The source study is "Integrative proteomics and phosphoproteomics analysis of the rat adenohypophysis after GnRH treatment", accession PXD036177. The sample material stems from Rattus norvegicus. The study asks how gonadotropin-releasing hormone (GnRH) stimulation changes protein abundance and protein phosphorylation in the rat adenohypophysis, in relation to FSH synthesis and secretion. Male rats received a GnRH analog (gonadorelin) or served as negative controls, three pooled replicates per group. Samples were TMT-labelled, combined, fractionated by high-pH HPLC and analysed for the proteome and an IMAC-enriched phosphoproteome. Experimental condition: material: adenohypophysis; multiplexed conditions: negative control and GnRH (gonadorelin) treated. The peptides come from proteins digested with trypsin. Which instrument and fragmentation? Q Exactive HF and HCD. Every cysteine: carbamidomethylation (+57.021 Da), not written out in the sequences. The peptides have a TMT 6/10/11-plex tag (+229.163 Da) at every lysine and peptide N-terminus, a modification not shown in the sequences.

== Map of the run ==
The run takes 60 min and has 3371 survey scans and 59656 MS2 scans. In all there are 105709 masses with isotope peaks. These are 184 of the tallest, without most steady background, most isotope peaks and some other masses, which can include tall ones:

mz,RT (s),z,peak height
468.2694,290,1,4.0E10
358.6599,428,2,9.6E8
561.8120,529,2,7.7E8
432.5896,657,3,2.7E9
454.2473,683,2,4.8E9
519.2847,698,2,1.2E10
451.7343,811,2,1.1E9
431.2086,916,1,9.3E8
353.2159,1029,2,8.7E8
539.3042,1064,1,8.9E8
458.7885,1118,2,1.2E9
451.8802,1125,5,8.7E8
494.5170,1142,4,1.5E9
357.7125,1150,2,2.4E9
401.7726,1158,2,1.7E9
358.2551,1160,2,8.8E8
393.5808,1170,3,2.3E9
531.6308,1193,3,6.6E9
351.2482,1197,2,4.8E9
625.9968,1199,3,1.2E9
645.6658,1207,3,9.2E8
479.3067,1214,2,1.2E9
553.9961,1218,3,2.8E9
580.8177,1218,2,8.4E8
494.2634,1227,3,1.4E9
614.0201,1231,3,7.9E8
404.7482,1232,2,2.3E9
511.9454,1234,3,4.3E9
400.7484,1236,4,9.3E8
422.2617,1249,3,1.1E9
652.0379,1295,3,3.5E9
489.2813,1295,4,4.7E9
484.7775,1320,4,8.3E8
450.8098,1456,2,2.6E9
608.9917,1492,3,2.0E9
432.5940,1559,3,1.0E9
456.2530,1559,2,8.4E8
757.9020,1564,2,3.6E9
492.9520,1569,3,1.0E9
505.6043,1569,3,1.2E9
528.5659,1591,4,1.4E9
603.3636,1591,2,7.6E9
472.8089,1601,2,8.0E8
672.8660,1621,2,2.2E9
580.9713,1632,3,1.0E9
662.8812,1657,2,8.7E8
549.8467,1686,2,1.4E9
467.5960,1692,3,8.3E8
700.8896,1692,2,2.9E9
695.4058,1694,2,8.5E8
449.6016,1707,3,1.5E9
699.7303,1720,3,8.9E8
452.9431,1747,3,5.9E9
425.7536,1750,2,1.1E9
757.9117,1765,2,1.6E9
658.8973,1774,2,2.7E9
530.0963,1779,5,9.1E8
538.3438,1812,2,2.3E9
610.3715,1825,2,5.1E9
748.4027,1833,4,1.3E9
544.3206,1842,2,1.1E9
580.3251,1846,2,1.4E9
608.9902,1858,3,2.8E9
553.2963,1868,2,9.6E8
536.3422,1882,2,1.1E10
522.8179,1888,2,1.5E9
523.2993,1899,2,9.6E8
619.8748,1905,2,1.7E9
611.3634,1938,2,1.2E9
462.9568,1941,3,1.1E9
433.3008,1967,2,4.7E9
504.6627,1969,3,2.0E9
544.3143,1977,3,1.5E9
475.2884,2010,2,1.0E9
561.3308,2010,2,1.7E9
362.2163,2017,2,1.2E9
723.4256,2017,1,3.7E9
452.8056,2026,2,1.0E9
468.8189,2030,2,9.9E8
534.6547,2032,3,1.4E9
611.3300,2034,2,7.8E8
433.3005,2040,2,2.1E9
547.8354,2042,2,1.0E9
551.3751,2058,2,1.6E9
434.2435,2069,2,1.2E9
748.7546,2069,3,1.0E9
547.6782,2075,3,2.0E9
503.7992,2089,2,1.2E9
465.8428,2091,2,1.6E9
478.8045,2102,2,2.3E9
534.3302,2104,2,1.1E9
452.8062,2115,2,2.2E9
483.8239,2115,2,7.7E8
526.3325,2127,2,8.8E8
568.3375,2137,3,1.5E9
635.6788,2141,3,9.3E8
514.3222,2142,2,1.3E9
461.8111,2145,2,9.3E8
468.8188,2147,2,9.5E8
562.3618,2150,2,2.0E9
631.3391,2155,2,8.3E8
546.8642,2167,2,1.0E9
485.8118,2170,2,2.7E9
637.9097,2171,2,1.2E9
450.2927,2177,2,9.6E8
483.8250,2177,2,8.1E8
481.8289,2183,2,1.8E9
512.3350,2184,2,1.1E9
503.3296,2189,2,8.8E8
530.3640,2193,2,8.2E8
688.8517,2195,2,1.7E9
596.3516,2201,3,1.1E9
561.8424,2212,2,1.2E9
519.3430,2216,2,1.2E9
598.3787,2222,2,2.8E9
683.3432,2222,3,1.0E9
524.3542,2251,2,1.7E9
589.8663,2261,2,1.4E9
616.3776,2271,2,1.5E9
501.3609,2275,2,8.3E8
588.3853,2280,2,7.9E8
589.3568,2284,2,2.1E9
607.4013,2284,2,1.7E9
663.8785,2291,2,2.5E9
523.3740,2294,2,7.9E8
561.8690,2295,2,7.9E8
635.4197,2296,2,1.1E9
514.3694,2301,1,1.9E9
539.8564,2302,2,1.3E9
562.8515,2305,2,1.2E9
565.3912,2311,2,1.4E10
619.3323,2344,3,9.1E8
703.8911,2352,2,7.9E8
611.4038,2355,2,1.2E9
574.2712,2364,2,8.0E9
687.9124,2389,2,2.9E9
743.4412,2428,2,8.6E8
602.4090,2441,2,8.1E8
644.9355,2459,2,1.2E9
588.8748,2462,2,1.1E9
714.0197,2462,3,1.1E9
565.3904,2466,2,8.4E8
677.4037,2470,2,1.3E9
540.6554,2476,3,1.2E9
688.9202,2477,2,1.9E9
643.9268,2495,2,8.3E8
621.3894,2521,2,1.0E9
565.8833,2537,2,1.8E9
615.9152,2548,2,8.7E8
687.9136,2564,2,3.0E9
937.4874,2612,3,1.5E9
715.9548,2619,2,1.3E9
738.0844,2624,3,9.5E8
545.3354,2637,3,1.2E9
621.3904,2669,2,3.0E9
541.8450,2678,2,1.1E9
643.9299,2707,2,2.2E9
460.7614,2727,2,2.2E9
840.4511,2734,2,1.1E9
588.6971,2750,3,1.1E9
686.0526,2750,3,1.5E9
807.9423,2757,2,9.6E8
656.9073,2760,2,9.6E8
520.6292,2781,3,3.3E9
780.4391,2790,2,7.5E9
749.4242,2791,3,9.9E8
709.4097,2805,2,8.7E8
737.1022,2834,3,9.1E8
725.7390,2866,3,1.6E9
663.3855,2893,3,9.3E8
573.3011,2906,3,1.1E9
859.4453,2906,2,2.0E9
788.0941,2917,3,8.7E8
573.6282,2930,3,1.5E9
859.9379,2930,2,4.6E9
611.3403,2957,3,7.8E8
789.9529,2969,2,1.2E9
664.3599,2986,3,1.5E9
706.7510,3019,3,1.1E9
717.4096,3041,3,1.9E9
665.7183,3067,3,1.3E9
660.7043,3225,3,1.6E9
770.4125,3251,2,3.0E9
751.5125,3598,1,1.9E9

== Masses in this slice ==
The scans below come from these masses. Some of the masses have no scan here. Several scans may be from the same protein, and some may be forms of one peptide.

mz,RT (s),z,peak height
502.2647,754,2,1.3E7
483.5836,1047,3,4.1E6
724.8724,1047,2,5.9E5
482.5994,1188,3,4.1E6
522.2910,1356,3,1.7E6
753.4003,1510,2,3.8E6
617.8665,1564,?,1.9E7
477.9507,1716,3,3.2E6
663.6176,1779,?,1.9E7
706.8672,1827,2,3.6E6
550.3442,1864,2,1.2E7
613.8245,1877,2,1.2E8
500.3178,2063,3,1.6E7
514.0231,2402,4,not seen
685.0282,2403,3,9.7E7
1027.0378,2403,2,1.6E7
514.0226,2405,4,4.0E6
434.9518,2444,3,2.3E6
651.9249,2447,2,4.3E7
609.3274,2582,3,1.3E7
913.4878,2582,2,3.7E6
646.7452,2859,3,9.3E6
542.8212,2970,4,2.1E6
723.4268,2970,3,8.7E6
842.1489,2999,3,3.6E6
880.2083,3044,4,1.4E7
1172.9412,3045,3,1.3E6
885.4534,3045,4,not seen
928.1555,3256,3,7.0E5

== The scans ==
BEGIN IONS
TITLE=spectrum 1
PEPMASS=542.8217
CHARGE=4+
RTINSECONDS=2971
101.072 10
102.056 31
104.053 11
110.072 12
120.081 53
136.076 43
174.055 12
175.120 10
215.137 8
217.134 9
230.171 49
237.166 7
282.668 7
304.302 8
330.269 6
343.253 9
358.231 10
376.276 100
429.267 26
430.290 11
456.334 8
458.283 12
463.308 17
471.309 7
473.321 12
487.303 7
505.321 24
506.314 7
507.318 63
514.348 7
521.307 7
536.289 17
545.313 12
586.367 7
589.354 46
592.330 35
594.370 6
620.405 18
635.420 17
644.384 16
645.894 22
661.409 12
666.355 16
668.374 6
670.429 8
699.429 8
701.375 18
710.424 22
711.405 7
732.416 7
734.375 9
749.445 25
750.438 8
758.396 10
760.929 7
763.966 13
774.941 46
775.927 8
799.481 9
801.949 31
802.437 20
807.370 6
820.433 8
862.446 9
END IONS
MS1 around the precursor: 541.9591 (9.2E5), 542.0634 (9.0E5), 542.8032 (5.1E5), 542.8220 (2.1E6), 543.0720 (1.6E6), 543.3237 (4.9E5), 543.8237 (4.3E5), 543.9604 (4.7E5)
Explained peaks: 376.276 [y1], 507.318 [y2], 620.405 [y3], 749.445 [y4], 358.231 [b1], 429.267 [b2], 592.330 [b3], 820.433 [b5], 589.354 [b6²⁺], 645.894 [b7²⁺], 710.424 [b8²⁺], 774.941 [b9²⁺], 732.416 [y4-NH3], 802.437 [b5-H2O], 101.072 [imm Q], 102.056 [imm E], 104.053 [imm M], 136.076 [imm Y], 230.171 [tag ion]
Assignment: QAYIDKLEELMK
Probability: 99%
Protein: Heat shock protein 105 kDa (Hsph1, Q66HA8)

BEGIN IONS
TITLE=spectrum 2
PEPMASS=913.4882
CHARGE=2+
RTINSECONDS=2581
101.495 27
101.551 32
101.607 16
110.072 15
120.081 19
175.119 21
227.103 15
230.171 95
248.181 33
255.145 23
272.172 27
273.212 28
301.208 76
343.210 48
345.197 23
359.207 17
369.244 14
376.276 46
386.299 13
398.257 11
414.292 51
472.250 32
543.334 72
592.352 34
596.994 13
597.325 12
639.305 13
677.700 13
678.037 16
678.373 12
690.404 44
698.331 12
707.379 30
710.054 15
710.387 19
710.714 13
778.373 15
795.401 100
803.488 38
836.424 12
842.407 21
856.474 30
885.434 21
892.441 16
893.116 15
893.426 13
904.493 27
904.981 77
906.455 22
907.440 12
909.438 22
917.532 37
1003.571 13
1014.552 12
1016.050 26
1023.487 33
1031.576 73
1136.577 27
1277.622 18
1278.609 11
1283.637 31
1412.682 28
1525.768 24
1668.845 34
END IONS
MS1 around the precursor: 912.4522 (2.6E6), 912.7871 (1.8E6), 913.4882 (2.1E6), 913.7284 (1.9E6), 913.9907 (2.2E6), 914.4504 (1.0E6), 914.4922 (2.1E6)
Explained peaks: 175.119 [y1], 272.172 [y2], 343.210 [y3], 472.250 [y4], 795.401 [y7], 909.438 [y8], 1023.487 [y9], 1136.577 [y10], 1283.637 [y11], 1412.682 [y12], 1525.768 [y13], 301.208 [b1], 414.292 [b2], 543.334 [b3], 690.404 [b4], 803.488 [b5], 917.532 [b6], 1031.576 [b7], 255.145 [y2-NH3], 778.373 [y7-NH3], 698.331 [y12-NH3²⁺], 1014.552 [b7-NH3], 273.212 [a1], 386.299 [a2], 904.981 [prec-NH3²⁺], 227.103 [int(PE)], 120.081 [imm F], 230.171 [tag ion]
Assignment: AIEFLNNPPEEAPR
Probability: 99%
Protein: La-related protein 7 (Larp7, Q5XI01)

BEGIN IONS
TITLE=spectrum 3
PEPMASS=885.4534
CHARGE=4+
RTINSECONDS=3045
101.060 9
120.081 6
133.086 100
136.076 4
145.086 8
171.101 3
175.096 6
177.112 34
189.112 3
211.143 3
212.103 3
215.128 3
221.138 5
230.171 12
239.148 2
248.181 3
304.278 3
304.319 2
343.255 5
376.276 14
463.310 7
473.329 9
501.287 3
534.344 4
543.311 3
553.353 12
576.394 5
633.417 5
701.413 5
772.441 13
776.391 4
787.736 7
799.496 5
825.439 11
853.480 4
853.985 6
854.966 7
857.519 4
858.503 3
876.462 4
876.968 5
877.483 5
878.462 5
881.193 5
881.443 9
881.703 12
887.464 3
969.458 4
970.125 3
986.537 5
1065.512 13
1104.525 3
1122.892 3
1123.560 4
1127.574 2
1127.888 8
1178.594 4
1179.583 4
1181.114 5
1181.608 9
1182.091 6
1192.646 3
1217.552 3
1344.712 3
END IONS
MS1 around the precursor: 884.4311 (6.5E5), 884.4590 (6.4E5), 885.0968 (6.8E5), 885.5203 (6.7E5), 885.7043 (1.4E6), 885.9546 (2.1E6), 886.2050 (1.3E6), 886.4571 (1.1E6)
Explained peaks: 376.276 [y1], 534.344 [y3], 633.417 [y4], 553.353 [y6²⁺], 1181.114 [y16²⁺], 787.736 [y16³⁺], 825.439 [y17³⁺], 343.255 [b1], 1065.512 [b8], 1178.594 [b9], 1123.560 [y15-H2O²⁺], 543.311 [b3-H2O], 881.193 [prec-NH3⁴⁺], 120.081 [imm F], 230.171 [tag ion], 881.443 [prec-NH3⁴⁺ 13C], 1181.608 [y16²⁺ 13C]
Assignment: LMSSNSTDLPLNIECFMNDKDVSAK + a sodium ion in place of a proton (+21.982 Da) (site open)
Probability: 40%
Protein: Heat shock protein 105 kDa (Hsph1, Q66HA8), if the peptide is right

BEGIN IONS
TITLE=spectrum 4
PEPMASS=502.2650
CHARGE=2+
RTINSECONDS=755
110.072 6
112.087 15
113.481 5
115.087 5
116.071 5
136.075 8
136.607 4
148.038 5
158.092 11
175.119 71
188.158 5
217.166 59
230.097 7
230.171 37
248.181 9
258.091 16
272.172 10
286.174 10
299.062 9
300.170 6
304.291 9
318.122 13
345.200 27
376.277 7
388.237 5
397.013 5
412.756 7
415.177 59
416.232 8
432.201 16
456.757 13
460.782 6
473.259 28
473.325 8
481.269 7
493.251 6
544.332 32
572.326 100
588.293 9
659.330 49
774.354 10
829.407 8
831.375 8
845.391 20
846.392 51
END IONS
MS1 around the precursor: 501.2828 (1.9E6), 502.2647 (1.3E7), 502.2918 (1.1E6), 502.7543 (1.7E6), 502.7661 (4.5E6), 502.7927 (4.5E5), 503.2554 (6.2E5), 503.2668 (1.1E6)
Explained peaks: 175.119 [y1], 432.201 [y3], 588.293 [y5], 659.330 [y6], 345.200 [b1], 416.232 [b2], 473.259 [b3], 572.326 [b4], 829.407 [b6], 158.092 [y1-NH3], 318.122 [y2-NH3], 415.177 [y3-NH3], 388.237 [a2], 544.332 [a4], 493.251 [prec-H2O²⁺], 230.097 [int(PC-CO)], 258.091 [int(PC)], 112.087 [imm R-NH3], 230.171 [tag ion]
Assignment: DAGVPCR
Probability: 90%
Protein: Polynucleotide kinase 3'-phosphatase (Pnkp, A0A0G2JUH4)

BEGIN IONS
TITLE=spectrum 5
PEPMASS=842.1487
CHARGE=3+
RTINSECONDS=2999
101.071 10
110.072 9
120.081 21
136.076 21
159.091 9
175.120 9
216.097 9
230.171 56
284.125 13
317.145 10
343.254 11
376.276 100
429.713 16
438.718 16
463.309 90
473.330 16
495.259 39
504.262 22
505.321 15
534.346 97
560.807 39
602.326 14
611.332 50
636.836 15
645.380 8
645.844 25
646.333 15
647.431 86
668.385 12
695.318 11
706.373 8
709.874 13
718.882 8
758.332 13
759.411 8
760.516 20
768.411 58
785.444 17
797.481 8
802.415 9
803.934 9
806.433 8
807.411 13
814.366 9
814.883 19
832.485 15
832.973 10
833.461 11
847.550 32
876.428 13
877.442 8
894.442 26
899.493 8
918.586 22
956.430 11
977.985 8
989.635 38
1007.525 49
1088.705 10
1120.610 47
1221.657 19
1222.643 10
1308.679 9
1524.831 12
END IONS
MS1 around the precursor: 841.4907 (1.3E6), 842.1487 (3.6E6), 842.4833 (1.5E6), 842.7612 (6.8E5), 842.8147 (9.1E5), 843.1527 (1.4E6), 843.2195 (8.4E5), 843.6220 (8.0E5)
Explained peaks: 376.276 [y1], 463.309 [y2], 534.346 [y3], 647.431 [y4], 760.516 [y5], 847.550 [y6], 918.586 [y7], 807.411 [b6], 894.442 [b7], 1007.525 [b8], 1120.610 [b9], 1221.657 [b10], 1308.679 [b11], 876.428 [b7-H2O], 216.097 [int(TN)], 317.145 [int(TNT)], 101.071 [imm Q], 230.171 [tag ion]
Assignment: SSSTNTSLLTSQVAASLLASK
Probability: 99%
Protein: CDKN2A-interacting protein (Cdkn2aip, Q5U2X0)

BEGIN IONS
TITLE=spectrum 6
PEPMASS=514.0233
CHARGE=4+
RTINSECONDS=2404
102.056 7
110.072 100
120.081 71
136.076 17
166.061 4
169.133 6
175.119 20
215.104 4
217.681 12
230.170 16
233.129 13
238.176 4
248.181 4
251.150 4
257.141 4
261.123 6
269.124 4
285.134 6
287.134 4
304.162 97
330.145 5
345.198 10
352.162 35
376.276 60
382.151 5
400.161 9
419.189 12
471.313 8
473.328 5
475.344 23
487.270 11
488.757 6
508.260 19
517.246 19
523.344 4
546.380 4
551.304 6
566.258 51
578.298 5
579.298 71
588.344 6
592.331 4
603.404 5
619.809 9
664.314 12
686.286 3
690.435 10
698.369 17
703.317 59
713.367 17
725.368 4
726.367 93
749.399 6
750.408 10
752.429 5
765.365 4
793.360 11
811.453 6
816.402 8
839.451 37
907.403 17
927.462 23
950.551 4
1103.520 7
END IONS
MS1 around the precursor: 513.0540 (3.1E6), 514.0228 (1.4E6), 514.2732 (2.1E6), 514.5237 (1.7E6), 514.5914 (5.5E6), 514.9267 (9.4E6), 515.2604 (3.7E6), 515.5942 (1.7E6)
Explained peaks: 376.276 [y1], 475.344 [y2], 238.176 [y2²⁺], 546.380 [y3], 603.404 [y4], 690.435 [y5], 950.551 [y7], 345.198 [b1], 517.246 [b3], 664.314 [b4], 793.360 [b5], 907.403 [b6], 1103.520 [b8], 765.365 [a5], 102.056 [imm E], 120.081 [imm F], 136.076 [imm Y], 230.170 [tag ion]
Assignment: DGDFENPVPYSGAVK
Probability: 99%
Protein: Endoplasmic reticulum resident protein 29 (Erp29, P52555)
Probable second peptide in the scan: DYAFIHFDER, 3+, precursor 514.59. Ions: 175.119 [y1], 304.162 [y2], 419.189 [y3], 508.260 [b2], 566.258 [y4], 579.298 [b3], 703.317 [y5], 726.367 [b4], 816.402 [y6], 839.451 [b5]

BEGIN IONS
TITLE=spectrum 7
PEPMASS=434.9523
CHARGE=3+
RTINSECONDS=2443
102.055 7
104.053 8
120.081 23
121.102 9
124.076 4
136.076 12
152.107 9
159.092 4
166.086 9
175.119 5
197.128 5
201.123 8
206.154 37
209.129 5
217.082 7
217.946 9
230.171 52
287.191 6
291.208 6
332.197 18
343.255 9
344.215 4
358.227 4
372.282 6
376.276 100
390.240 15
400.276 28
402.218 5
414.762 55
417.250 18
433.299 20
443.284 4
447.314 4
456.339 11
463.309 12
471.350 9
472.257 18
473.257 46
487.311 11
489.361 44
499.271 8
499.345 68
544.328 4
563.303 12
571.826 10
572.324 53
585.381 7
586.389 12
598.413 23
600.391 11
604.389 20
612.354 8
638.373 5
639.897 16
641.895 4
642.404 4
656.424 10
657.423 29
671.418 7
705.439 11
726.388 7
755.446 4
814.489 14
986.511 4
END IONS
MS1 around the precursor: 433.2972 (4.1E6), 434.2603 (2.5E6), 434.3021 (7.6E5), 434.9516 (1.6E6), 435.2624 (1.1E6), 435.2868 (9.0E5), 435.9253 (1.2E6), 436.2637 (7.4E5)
Explained peaks: 376.276 [y1], 489.361 [y2], 604.389 [y3], 705.439 [y4], 287.191 [b1], 400.276 [b2], 499.345 [b3], 598.413 [b4], 814.489 [b6], 344.215 [y4-H2O²⁺], 443.284 [y6-H2O²⁺], 372.282 [a2], 471.350 [a3], 230.171 [tag ion]
Assignment: GLVVTDIK
Probability: 99%
Protein: Chitinase domain-containing protein 1 (Chid1, A0JPQ9)

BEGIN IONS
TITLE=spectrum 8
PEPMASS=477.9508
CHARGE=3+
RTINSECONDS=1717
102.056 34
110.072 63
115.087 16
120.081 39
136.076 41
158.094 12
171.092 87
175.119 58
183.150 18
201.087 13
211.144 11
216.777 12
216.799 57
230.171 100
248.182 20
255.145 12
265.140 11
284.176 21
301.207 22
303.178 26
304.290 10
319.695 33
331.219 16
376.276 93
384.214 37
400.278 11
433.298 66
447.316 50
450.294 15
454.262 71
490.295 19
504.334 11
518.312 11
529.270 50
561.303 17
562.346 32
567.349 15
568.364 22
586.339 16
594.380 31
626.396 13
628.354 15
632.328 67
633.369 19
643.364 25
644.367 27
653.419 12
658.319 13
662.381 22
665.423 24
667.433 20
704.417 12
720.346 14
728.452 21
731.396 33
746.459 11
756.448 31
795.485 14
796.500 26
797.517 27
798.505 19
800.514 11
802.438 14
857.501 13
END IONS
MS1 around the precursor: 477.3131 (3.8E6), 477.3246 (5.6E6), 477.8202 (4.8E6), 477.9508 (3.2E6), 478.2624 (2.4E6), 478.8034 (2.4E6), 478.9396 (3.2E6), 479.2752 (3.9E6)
Explained peaks: 376.276 [y1], 447.316 [y2], 594.380 [y3], 665.423 [y4], 454.262 [b2], 567.349 [b3], 284.176 [b3²⁺], 319.695 [b4²⁺], 384.214 [b5²⁺], 102.056 [imm E], 110.072 [imm H], 120.081 [imm F], 230.171 [tag ion]
Assignment: SHLAEAFAK
Probability: 99%
Protein: Putative alpha7-nAChR chaperone (Ric3, A0A9K3Y6V4)

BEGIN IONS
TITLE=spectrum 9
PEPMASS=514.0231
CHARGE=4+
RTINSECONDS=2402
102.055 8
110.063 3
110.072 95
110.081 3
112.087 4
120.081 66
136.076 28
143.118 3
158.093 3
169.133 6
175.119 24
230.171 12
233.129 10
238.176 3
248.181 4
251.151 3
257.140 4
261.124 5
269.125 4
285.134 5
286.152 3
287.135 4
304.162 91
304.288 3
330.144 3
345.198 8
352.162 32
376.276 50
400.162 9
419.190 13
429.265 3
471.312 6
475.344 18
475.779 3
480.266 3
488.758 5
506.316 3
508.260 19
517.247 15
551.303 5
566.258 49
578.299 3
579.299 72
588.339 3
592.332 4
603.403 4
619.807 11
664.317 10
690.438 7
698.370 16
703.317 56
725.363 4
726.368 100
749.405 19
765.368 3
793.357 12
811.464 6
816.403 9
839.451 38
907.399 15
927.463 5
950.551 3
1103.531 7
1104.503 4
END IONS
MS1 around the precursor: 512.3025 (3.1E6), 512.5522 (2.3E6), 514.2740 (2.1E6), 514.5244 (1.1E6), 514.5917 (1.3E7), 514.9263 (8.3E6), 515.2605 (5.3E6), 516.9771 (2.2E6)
The same precursor as scan 6 and at about the same time. The peaks in common include that scan's b6, b8, y1, y2, y2²⁺, y4, y5 and y7.
Explained peaks: 376.276 [y1], 475.344 [y2], 238.176 [y2²⁺], 603.403 [y4], 690.438 [y5], 950.551 [y7], 475.779 [y7²⁺], 345.198 [b1], 517.247 [b3], 664.317 [b4], 793.357 [b5], 907.399 [b6], 1103.531 [b8], 765.368 [a5], 102.055 [imm E], 120.081 [imm F], 136.076 [imm Y], 230.171 [tag ion]
Assignment: DGDFENPVPYSGAVK
Probability: 99%
Protein: Endoplasmic reticulum resident protein 29 (Erp29, P52555)
Probable second peptide in the scan: DYAFIHFDER, 3+, precursor 514.59. Ions: 175.119 [y1], 304.162 [y2], 419.190 [y3], 508.260 [b2], 566.258 [y4], 579.299 [b3], 703.317 [y5], 726.368 [b4], 816.403 [y6], 839.451 [b5]

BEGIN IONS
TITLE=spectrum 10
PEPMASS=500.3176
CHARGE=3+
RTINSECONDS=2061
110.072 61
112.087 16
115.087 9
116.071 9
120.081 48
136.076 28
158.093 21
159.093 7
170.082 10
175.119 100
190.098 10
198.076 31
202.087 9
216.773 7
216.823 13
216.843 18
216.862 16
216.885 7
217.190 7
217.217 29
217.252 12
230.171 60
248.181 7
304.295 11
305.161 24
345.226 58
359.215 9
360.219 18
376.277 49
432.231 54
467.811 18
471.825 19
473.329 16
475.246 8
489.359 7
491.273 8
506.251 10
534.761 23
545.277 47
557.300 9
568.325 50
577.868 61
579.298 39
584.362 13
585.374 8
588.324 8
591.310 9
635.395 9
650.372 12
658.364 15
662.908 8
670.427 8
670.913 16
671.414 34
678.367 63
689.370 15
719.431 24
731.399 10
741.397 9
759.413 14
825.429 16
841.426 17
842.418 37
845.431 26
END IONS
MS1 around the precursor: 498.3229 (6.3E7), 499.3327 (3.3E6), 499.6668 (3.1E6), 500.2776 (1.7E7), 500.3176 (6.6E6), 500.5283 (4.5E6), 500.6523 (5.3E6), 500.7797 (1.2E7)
Explained peaks: 175.119 [y1], 345.226 [y3], 557.300 [y5], 359.215 [b1], 585.374 [b3], 471.825 [b4²⁺], 577.868 [b6²⁺], 662.908 [b8²⁺], 158.093 [y1-NH3], 112.087 [imm R-NH3], 230.171 [tag ion]
Assignment: ELLKPDLGR
Probability: 90%
Protein: RCG36779 (rCG_36779, A6JSG8)

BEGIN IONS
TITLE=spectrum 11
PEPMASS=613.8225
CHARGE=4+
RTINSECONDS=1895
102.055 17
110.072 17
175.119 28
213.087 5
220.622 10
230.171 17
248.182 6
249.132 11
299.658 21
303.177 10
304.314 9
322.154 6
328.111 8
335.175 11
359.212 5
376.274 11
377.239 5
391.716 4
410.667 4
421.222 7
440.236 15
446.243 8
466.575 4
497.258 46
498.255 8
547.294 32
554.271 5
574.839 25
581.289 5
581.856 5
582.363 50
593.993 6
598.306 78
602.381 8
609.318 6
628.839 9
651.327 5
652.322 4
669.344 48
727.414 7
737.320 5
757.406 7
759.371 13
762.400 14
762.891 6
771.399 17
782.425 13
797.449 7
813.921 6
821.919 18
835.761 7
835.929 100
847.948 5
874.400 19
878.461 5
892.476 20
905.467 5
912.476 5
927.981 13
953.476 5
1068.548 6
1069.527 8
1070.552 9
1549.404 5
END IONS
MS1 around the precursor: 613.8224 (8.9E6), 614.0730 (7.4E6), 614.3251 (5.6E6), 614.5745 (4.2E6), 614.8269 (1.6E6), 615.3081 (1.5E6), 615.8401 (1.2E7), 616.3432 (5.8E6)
Explained peaks: 175.119 [y1], 303.177 [y2], 440.236 [y3], 220.622 [y3²⁺], 497.258 [y4], 249.132 [y4²⁺], 598.306 [y5], 299.658 [y5²⁺], 669.344 [y6], 335.175 [y6²⁺], 782.425 [y7], 391.716 [y7²⁺], 359.212 [b1], 446.243 [b2], 547.294 [b3], 759.371 [b5], 874.400 [b6], 628.839 [b9²⁺], 771.399 [b12²⁺], 835.929 [b13²⁺], 892.476 [b14²⁺], 927.981 [b15²⁺], 651.327 [y6-H2O], 652.322 [y6-NH3], 498.255 [y9-NH3²⁺], 762.400 [b12-H2O²⁺], 762.891 [b12-NH3²⁺], 609.318 [prec-H2O⁴⁺], 213.087 [int(PD)], 328.111 [int(PDD)], 102.055 [imm E], 110.072 [imm H], 230.171 [tag ion]
Assignment: ESTPDDLLRPSTELATGHQR
Probability: 99%
Protein: NLR family member X1 (Nlrx1, Q5FVQ8)

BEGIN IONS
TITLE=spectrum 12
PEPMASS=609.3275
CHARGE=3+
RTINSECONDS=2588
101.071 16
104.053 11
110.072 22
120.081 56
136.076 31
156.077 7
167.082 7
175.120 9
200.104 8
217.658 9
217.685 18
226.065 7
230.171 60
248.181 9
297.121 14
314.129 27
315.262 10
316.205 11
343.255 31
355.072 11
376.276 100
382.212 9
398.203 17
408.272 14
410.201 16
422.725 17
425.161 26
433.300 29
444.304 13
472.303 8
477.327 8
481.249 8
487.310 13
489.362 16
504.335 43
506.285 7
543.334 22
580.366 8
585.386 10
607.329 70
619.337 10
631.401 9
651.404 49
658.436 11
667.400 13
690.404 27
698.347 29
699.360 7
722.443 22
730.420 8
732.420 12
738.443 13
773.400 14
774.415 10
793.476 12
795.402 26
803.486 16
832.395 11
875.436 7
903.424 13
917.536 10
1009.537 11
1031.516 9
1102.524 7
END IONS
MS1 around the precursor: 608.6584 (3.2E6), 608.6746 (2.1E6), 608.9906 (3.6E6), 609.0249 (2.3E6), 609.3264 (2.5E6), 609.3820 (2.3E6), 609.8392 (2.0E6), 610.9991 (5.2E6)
The same neutral mass as scan 2, in a different charge state and at about the same time. Shared peaks include that scan's b3, b4, b5, b6, y1 and y7.
Explained peaks: 175.120 [y1], 698.347 [y6], 795.402 [y7], 398.203 [y7²⁺], 543.334 [b3], 690.404 [b4], 803.486 [b5], 917.536 [b6], 120.081 [imm F], 230.171 [tag ion]
Assignment: AIEFLNNPPEEAPR
Probability: 98%
Protein: La-related protein 7 (Larp7, Q5XI01)

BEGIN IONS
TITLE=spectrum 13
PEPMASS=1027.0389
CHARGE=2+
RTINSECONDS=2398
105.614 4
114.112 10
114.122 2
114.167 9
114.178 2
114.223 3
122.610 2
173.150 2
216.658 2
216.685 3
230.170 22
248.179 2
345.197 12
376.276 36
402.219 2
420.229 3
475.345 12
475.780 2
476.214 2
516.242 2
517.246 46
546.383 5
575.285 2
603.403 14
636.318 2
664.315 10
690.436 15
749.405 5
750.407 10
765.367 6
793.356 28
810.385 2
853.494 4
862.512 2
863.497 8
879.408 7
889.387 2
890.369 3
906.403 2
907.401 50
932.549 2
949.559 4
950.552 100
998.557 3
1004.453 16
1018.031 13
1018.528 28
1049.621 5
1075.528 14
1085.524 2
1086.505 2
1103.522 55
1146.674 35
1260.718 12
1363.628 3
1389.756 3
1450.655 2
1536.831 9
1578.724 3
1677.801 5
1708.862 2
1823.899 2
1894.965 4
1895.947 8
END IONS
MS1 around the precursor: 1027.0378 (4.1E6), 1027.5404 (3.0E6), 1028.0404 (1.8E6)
The same neutral mass as scan 9, in a different charge state and at about the same time. Shared peaks include that scan's b6, b8, y1, y2, y4, y5, y7 and y7²⁺.
Explained peaks: 376.276 [y1], 475.345 [y2], 546.383 [y3], 603.403 [y4], 690.436 [y5], 853.494 [y6], 950.552 [y7], 475.780 [y7²⁺], 1049.621 [y8], 1146.674 [y9], 1260.718 [y10], 1389.756 [y11], 1536.831 [y12], 1708.862 [y14], 345.197 [b1], 402.219 [b2], 517.246 [b3], 664.315 [b4], 793.356 [b5], 907.401 [b6], 1004.453 [b7], 1103.522 [b8], 1363.628 [b10], 1578.724 [b13], 1677.801 [b14], 932.549 [y7-H2O], 889.387 [b6-H2O], 890.369 [b6-NH3], 1086.505 [b8-NH3], 636.318 [a4], 765.367 [a5], 879.408 [a6], 1075.528 [a8], 1018.031 [prec-H2O²⁺], 1018.528 [prec-NH3²⁺], 476.214 [int(PYSGA)], 575.285 [int(PYSGAV)], 230.170 [tag ion]
Assignment: DGDFENPVPYSGAVK
Probability: 99%
Protein: Endoplasmic reticulum resident protein 29 (Erp29, P52555)

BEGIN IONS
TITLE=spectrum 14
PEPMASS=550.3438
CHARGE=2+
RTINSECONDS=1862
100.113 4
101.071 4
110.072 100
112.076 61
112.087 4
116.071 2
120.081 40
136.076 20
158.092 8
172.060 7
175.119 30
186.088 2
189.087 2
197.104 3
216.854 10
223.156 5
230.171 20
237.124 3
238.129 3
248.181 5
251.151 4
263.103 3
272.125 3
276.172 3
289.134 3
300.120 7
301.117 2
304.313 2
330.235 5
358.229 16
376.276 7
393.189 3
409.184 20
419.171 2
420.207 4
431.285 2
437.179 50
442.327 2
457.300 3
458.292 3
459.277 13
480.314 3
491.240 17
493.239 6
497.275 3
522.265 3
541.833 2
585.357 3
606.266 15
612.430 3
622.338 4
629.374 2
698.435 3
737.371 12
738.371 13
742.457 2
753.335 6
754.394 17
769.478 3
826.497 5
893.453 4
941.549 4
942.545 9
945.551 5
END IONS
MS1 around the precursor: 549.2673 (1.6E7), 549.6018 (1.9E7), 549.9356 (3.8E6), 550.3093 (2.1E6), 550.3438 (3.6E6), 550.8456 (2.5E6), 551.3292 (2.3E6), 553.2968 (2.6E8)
Explained peaks: 175.119 [y1], 629.374 [y6], 742.457 [y7], 358.229 [b1], 585.357 [b3], 698.435 [b4], 769.478 [b5], 826.497 [b6], 158.092 [y1-NH3], 330.235 [a1], 541.833 [prec-NH3²⁺], 101.071 [imm Q], 112.087 [imm R-NH3], 230.171 [tag ion]
Assignment: QLNLAGVR
Probability: 90%
Protein: NLR family member X1 (Nlrx1, Q5FVQ8)

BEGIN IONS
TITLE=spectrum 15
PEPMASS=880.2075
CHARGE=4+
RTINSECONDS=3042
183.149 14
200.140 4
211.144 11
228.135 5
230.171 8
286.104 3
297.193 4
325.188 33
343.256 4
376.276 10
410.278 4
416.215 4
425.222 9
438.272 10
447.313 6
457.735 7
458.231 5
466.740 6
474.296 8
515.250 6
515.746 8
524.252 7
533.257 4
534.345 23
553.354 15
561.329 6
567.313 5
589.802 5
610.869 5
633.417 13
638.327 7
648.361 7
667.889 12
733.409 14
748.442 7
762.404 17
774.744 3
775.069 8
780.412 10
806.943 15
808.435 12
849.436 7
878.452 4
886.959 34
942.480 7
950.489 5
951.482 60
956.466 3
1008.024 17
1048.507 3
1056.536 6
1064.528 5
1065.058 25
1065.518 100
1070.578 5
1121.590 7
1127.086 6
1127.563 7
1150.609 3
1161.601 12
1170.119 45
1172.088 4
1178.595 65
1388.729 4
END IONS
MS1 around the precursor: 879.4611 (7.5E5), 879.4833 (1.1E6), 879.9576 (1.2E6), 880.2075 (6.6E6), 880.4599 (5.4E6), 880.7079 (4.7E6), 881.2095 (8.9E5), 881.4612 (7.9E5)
Explained peaks: 376.276 [y1], 447.313 [y2], 534.345 [y3], 633.417 [y4], 748.442 [y5], 553.354 [y6²⁺], 610.869 [y7²⁺], 667.889 [y8²⁺], 733.409 [y9²⁺], 806.943 [y10²⁺], 886.959 [y11²⁺], 951.482 [y12²⁺], 1008.024 [y13²⁺], 1121.590 [y15²⁺], 1170.119 [y16²⁺], 780.412 [y16³⁺], 343.256 [b1], 474.296 [b2], 561.329 [b3], 648.361 [b4], 762.404 [b5], 849.436 [b6], 950.489 [b7], 1065.518 [b8], 1178.595 [b9], 1388.729 [b11], 878.452 [y11-NH3²⁺], 942.480 [y12-H2O²⁺], 1056.536 [y14-NH3²⁺], 1161.601 [y16-NH3²⁺], 183.149 [int(LP-CO)], 200.140 [int(LN-CO)], 211.144 [int(LP)], 228.135 [int(LN)], 325.188 [int(PLN)], 438.272 [int(LPLN)], 567.313 [int(PLNIE)], 230.171 [tag ion]
Assignment: LMSSNSTDLPLNIECFMNDKDVSAK selected as M+1
Probability: 99%
Protein: Heat shock protein 105 kDa (Hsph1, Q66HA8)

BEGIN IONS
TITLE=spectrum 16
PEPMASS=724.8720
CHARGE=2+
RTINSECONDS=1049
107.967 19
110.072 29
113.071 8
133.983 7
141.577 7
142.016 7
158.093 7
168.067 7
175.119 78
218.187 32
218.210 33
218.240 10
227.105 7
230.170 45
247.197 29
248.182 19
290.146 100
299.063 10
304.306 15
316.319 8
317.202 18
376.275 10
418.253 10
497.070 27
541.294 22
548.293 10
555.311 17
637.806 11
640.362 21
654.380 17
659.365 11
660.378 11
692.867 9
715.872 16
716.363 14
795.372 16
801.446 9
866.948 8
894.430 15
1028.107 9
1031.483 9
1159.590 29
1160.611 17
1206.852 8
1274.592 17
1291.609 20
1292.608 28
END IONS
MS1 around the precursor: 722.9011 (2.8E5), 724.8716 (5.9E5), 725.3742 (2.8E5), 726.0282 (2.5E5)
Explained peaks: 175.119 [y1], 290.146 [y2], 795.372 [y7], 894.430 [y8], 1031.483 [y9], 317.202 [b1], 418.253 [b2], 555.311 [b3], 654.380 [b4], 801.446 [b5], 1159.590 [b9], 637.806 [b10²⁺], 158.093 [y1-NH3], 715.872 [prec-H2O²⁺], 716.363 [prec-NH3²⁺], 110.072 [imm H], 230.170 [tag ion]
Assignment: STHVFTAADDR
Probability: 99%
Protein: Kinesin-like protein KIF21A (Kif21a, D3ZCG2)

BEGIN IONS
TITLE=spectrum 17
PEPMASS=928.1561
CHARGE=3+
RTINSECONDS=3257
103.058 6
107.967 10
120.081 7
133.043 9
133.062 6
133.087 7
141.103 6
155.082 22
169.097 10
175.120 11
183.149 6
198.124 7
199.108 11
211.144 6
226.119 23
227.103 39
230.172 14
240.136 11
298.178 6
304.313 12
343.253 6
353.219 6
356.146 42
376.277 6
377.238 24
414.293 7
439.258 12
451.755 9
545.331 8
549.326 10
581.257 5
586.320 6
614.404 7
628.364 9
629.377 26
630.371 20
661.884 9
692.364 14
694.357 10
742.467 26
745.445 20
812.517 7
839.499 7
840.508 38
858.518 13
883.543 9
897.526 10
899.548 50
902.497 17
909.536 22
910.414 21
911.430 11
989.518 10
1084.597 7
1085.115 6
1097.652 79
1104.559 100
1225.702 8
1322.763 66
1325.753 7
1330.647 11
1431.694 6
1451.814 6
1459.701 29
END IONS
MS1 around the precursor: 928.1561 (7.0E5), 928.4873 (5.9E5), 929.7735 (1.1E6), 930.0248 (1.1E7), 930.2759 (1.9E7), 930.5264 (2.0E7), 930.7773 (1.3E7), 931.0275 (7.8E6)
Explained peaks: 175.120 [y1], 614.404 [y5], 745.445 [y6], 858.518 [y7], 1097.652 [y10], 549.326 [y10²⁺], 1225.702 [y12], 1322.763 [y13], 661.884 [y13²⁺], 1451.814 [y14], 343.253 [b1], 414.293 [b2], 629.377 [b5], 742.467 [b6], 902.497 [b7], 989.518 [b8], 1104.559 [b9], 1330.647 [b11], 1459.701 [b12], 1431.694 [a12], 141.103 [int(AP-CO)], 155.082 [int(PG)], 169.097 [int(AP)], 199.108 [int(PE-CO)], 226.119 [int(PGA)], 227.103 [int(PE)], 240.136 [int(APA)], 353.219 [int(PAAI)], 356.146 [int(PEE)], 581.257 [int(PEEPGA)], 133.043 [imm C(cam)], 230.172 [tag ion]
Assignment: LAGTGLCSDPEEPGAPAAIMVNLLR selected as M+1
Probability: 99%
Protein: NLR family member X1 (Nlrx1, Q5FVQ8)

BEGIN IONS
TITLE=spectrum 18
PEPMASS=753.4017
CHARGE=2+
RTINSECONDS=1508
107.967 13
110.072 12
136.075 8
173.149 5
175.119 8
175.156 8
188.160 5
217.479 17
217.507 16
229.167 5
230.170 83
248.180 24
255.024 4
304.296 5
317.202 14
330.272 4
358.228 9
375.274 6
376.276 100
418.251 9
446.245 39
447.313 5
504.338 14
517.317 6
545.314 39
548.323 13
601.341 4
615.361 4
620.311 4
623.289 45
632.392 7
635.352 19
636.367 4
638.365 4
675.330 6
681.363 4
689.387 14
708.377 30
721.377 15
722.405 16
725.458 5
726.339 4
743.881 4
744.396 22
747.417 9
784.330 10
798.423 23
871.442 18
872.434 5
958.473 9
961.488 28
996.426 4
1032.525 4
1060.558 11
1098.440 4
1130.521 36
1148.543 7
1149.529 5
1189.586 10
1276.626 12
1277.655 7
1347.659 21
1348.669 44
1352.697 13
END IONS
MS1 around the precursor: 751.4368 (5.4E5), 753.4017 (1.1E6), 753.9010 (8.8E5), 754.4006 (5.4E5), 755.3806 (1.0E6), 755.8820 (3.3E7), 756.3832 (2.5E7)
Explained peaks: 376.276 [y1], 548.323 [y3], 635.352 [y4], 798.423 [y5], 961.488 [y6], 1060.558 [y7], 1189.586 [y8], 317.202 [b1], 446.245 [b2], 545.314 [b3], 708.377 [b4], 871.442 [b5], 958.473 [b6], 1130.521 [b8], 418.251 [a2], 517.317 [a3], 744.396 [prec-H2O²⁺], 136.075 [imm Y], 230.170 [tag ion]
Assignment: SEVYYSGDK
Probability: 99%
Protein: Coagulation factor XIII B chain (F13b, B1H260)

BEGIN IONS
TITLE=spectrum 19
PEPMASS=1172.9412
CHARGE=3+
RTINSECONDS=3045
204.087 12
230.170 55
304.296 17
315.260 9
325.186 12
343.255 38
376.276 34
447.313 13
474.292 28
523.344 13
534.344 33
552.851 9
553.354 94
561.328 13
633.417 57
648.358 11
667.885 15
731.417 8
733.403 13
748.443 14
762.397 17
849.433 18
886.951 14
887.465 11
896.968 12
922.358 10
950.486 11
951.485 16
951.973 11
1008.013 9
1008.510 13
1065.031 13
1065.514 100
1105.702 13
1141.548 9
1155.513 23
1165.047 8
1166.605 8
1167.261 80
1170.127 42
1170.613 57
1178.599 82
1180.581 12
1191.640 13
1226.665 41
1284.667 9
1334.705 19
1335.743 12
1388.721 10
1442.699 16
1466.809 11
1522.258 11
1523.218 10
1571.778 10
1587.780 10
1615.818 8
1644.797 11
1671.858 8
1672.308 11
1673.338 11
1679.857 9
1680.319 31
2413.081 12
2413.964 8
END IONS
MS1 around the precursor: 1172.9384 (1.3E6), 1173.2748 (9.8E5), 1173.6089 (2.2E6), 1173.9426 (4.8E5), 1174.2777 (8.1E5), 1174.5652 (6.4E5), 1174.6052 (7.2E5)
Explained peaks: 376.276 [y1], 447.313 [y2], 534.344 [y3], 633.417 [y4], 748.443 [y5], 1105.702 [y6], 553.354 [y6²⁺], 667.885 [y8²⁺], 733.403 [y9²⁺], 886.951 [y11²⁺], 951.485 [y12²⁺], 1008.013 [y13²⁺], 1065.031 [y14²⁺], 1170.127 [y16²⁺], 1226.665 [y17²⁺], 1334.705 [y19²⁺], 1522.258 [y23²⁺], 1587.780 [y24²⁺], 343.255 [b1], 474.292 [b2], 561.328 [b3], 648.358 [b4], 762.397 [b5], 849.433 [b6], 950.486 [b7], 1065.514 [b8], 1178.599 [b9], 1388.721 [b11], 1442.699 [b21²⁺], 731.417 [y5-NH3], 315.260 [a1], 1167.261 [prec-NH3³⁺], 325.186 [int(PLN)], 230.170 [tag ion], 1008.510 [y13²⁺ 13C]
Assignment: LMSSNSTDLPLNIECFMNDKDVSAK
Probability: 99%
Protein: Heat shock protein 105 kDa (Hsph1, Q66HA8)

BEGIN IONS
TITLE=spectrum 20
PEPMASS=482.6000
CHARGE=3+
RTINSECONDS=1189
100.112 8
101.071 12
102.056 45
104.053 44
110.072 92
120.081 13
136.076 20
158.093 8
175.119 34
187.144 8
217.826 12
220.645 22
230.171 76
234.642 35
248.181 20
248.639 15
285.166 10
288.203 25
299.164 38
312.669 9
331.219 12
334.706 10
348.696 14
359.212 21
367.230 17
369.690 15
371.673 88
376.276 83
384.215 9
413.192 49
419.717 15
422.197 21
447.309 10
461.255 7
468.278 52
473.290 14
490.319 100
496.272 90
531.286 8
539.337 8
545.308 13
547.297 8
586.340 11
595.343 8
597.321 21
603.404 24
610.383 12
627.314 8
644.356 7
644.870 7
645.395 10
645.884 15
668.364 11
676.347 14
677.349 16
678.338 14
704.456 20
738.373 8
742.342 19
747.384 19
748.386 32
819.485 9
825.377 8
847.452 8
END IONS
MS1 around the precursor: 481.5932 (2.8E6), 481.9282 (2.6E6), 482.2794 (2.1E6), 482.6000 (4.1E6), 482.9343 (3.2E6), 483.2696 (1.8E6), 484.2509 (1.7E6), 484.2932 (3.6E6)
Explained peaks: 376.276 [y1], 490.319 [y2], 603.404 [y3], 704.456 [y4], 819.485 [y5], 359.212 [b1], 496.272 [b2], 248.639 [b2²⁺], 627.314 [b3], 742.342 [b4], 371.673 [b4²⁺], 422.197 [b5²⁺], 473.290 [y2-NH3], 825.377 [b5-H2O], 413.192 [b5-H2O²⁺], 331.219 [a1], 468.278 [a2], 102.056 [imm E], 104.053 [imm M], 110.072 [imm H], 230.171 [tag ion]
Assignment: EHMDTLNK
Probability: 99%
Protein: Structural maintenance of chromosomes protein 6 (Smc6, D4AB26)
Probable second peptide in the scan: THEVAMQELR, 3+, precursor 481.59. Ions: 175.119 [y1], 288.203 [y2], 545.308 [y4], 597.321 [b3], 676.347 [y5], 747.384 [y6]

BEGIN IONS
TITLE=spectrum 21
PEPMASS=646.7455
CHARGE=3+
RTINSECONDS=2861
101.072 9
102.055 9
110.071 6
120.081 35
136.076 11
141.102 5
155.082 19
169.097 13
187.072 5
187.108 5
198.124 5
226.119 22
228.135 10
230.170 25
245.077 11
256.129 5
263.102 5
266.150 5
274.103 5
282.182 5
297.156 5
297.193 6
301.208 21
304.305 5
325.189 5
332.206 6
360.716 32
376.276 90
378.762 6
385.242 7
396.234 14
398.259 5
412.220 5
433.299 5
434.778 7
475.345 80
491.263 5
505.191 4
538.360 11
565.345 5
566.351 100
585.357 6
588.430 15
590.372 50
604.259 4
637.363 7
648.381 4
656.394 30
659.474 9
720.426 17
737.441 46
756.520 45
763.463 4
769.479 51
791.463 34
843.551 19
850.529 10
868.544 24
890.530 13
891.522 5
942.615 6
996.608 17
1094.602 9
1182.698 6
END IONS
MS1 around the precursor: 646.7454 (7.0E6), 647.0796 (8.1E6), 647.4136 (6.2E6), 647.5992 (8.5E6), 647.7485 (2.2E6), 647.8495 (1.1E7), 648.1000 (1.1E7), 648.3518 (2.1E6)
Explained peaks: 376.276 [y1], 475.345 [y2], 588.430 [y3], 659.474 [y4], 756.520 [y5], 378.762 [y5²⁺], 843.551 [y6], 942.615 [y7], 585.357 [b4], 656.394 [b5], 769.479 [b6], 868.544 [b7], 996.608 [b8], 1182.698 [b10], 850.529 [b7-H2O], 256.129 [int(SPA)], 282.182 [int(PAL)], 412.220 [int(QVSP)], 101.072 [imm Q], 230.170 [tag ion]
Assignment: LGQGALVQVSPALVK
Probability: 99%
Protein: Exosome complex component RRP4 (Exosc2, A6JU28)
Probable second peptide in the scan: APPAPGAVSGSSGEVDELFDVK, 4+, precursor 647.60. Ions: 398.259 [b2], 566.351 [b4], 590.372 [y3], 720.426 [b6], 737.441 [y4], 791.463 [b7], 890.530 [b8], 1094.602 [y7]

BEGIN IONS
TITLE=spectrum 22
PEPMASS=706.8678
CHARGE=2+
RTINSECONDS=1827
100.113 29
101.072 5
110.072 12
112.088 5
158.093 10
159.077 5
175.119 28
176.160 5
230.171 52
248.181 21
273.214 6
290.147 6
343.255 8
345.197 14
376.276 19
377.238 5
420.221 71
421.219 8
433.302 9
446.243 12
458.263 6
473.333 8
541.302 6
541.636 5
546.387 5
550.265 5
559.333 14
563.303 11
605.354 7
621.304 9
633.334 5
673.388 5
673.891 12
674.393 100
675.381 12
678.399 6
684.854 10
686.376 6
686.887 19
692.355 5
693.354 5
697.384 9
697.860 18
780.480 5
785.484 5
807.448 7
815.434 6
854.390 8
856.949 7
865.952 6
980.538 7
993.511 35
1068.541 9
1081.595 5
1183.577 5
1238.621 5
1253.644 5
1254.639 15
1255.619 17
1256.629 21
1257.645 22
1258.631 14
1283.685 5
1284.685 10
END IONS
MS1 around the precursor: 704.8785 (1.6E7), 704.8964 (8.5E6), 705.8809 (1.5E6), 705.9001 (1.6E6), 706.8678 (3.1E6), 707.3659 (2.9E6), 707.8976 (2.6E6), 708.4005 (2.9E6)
Explained peaks: 175.119 [y1], 420.221 [y4], 854.390 [y8], 1068.541 [y10], 345.197 [b1], 446.243 [b2], 559.333 [b3], 807.448 [b5], 993.511 [b7], 1238.621 [b10], 158.093 [y1-NH3], 697.860 [prec-H2O²⁺], 112.088 [imm R-NH3], 230.171 [tag ion]
Assignment: DTLFTADSGTR
Probability: 99%
Protein: Collagen alpha-1(XIV) chain (Col14a1, A6HRH1)

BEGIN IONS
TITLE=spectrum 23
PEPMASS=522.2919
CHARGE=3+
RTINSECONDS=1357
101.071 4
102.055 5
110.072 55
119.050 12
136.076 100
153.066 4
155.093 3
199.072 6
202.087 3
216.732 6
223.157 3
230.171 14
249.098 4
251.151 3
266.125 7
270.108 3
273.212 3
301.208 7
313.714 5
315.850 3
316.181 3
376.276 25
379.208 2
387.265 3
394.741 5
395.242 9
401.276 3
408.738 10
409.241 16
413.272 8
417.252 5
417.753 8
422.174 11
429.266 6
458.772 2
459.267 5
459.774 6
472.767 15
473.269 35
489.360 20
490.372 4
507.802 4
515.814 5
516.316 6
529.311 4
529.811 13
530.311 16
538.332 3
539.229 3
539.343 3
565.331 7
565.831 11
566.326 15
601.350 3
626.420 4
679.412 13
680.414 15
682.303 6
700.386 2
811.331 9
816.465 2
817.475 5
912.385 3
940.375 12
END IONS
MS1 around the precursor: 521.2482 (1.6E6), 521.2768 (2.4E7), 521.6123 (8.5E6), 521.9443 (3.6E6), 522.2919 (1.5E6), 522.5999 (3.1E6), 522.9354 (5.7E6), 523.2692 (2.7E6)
Explained peaks: 376.276 [y1], 301.208 [b1], 429.266 [b2], 530.311 [b3], 273.212 [a1], 401.276 [a2], 101.071 [imm Q], 102.055 [imm E], 230.171 [tag ion]
Assignment: AQTVTSDQEK
Probability: 50%
Protein: Putative alpha7-nAChR chaperone (Ric3, A0A9K3Y6V4), if the peptide is right

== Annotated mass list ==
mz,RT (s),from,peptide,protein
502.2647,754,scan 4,DAGVPCR,Pnkp
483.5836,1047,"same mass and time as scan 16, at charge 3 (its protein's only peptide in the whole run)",STHVFTAADDR,Kif21a (rests on one peptide)
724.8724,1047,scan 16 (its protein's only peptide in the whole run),STHVFTAADDR,Kif21a (rests on one peptide)
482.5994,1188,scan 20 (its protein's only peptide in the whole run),EHMDTLNK,Smc6 (rests on one peptide)
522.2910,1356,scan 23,AQTVTSDQEK (uncertain),"Ric3, if the peptide is right"
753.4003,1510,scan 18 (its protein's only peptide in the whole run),SEVYYSGDK,F13b (rests on one peptide)
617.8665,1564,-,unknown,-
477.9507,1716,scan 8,SHLAEAFAK,Ric3
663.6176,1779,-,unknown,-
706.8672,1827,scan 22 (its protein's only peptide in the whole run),DTLFTADSGTR,Col14a1 (rests on one peptide)
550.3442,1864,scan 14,QLNLAGVR,Nlrx1
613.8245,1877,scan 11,ESTPDDLLRPSTELATGHQR,Nlrx1
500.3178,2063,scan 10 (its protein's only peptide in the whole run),ELLKPDLGR,RCG36779 (A6JSG8) (rests on one peptide)
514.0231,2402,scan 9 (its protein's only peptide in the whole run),DGDFENPVPYSGAVK,Erp29 (rests on one peptide)
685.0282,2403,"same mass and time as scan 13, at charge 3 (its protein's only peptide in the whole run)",DGDFENPVPYSGAVK,Erp29 (rests on one peptide)
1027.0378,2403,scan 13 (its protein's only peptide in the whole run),DGDFENPVPYSGAVK,Erp29 (rests on one peptide)
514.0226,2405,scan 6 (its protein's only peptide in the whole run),DGDFENPVPYSGAVK,Erp29 (rests on one peptide)
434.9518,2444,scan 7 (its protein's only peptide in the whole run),GLVVTDIK,Chid1 (rests on one peptide)
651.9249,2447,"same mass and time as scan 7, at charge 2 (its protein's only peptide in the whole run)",GLVVTDIK,Chid1 (rests on one peptide)
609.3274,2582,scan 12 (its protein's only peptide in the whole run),AIEFLNNPPEEAPR,Larp7 (rests on one peptide)
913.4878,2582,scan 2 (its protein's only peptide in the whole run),AIEFLNNPPEEAPR,Larp7 (rests on one peptide)
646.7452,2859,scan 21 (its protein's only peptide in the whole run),LGQGALVQVSPALVK,Exosc2 (rests on one peptide)
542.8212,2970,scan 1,QAYIDKLEELMK,Hsph1
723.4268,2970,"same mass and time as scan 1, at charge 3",QAYIDKLEELMK,Hsph1
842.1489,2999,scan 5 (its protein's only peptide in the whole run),SSSTNTSLLTSQVAASLLASK,Cdkn2aip (rests on one peptide)
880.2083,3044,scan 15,LMSSNSTDLPLNIECFMNDKDVSAK selected as M+1,Hsph1
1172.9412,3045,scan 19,LMSSNSTDLPLNIECFMNDKDVSAK,Hsph1
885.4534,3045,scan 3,"LMSSNSTDLPLNIECFMNDKDVSAK plus a sodium ion in place of a proton (+21.982 Da), site not determined (only a guess)","Hsph1, if the peptide is right"
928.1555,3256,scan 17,LAGTGLCSDPEEPGAPAAIMVNLLR selected as M+1,Nlrx1

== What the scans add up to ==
- Scans 1, 15 and 19: 2 peptides of Heat shock protein 105 kDa (Hsph1, Q66HA8). These scans cover residues 276-300 and 687-698 of its 858 residues. Scan 3 may belong here too.
- Scans 11, 14 and 17: 3 peptides of NLR family member X1 (Nlrx1, Q5FVQ8). These scans cover residues 115-134, 251-275 and 698-705 of its 973 residues.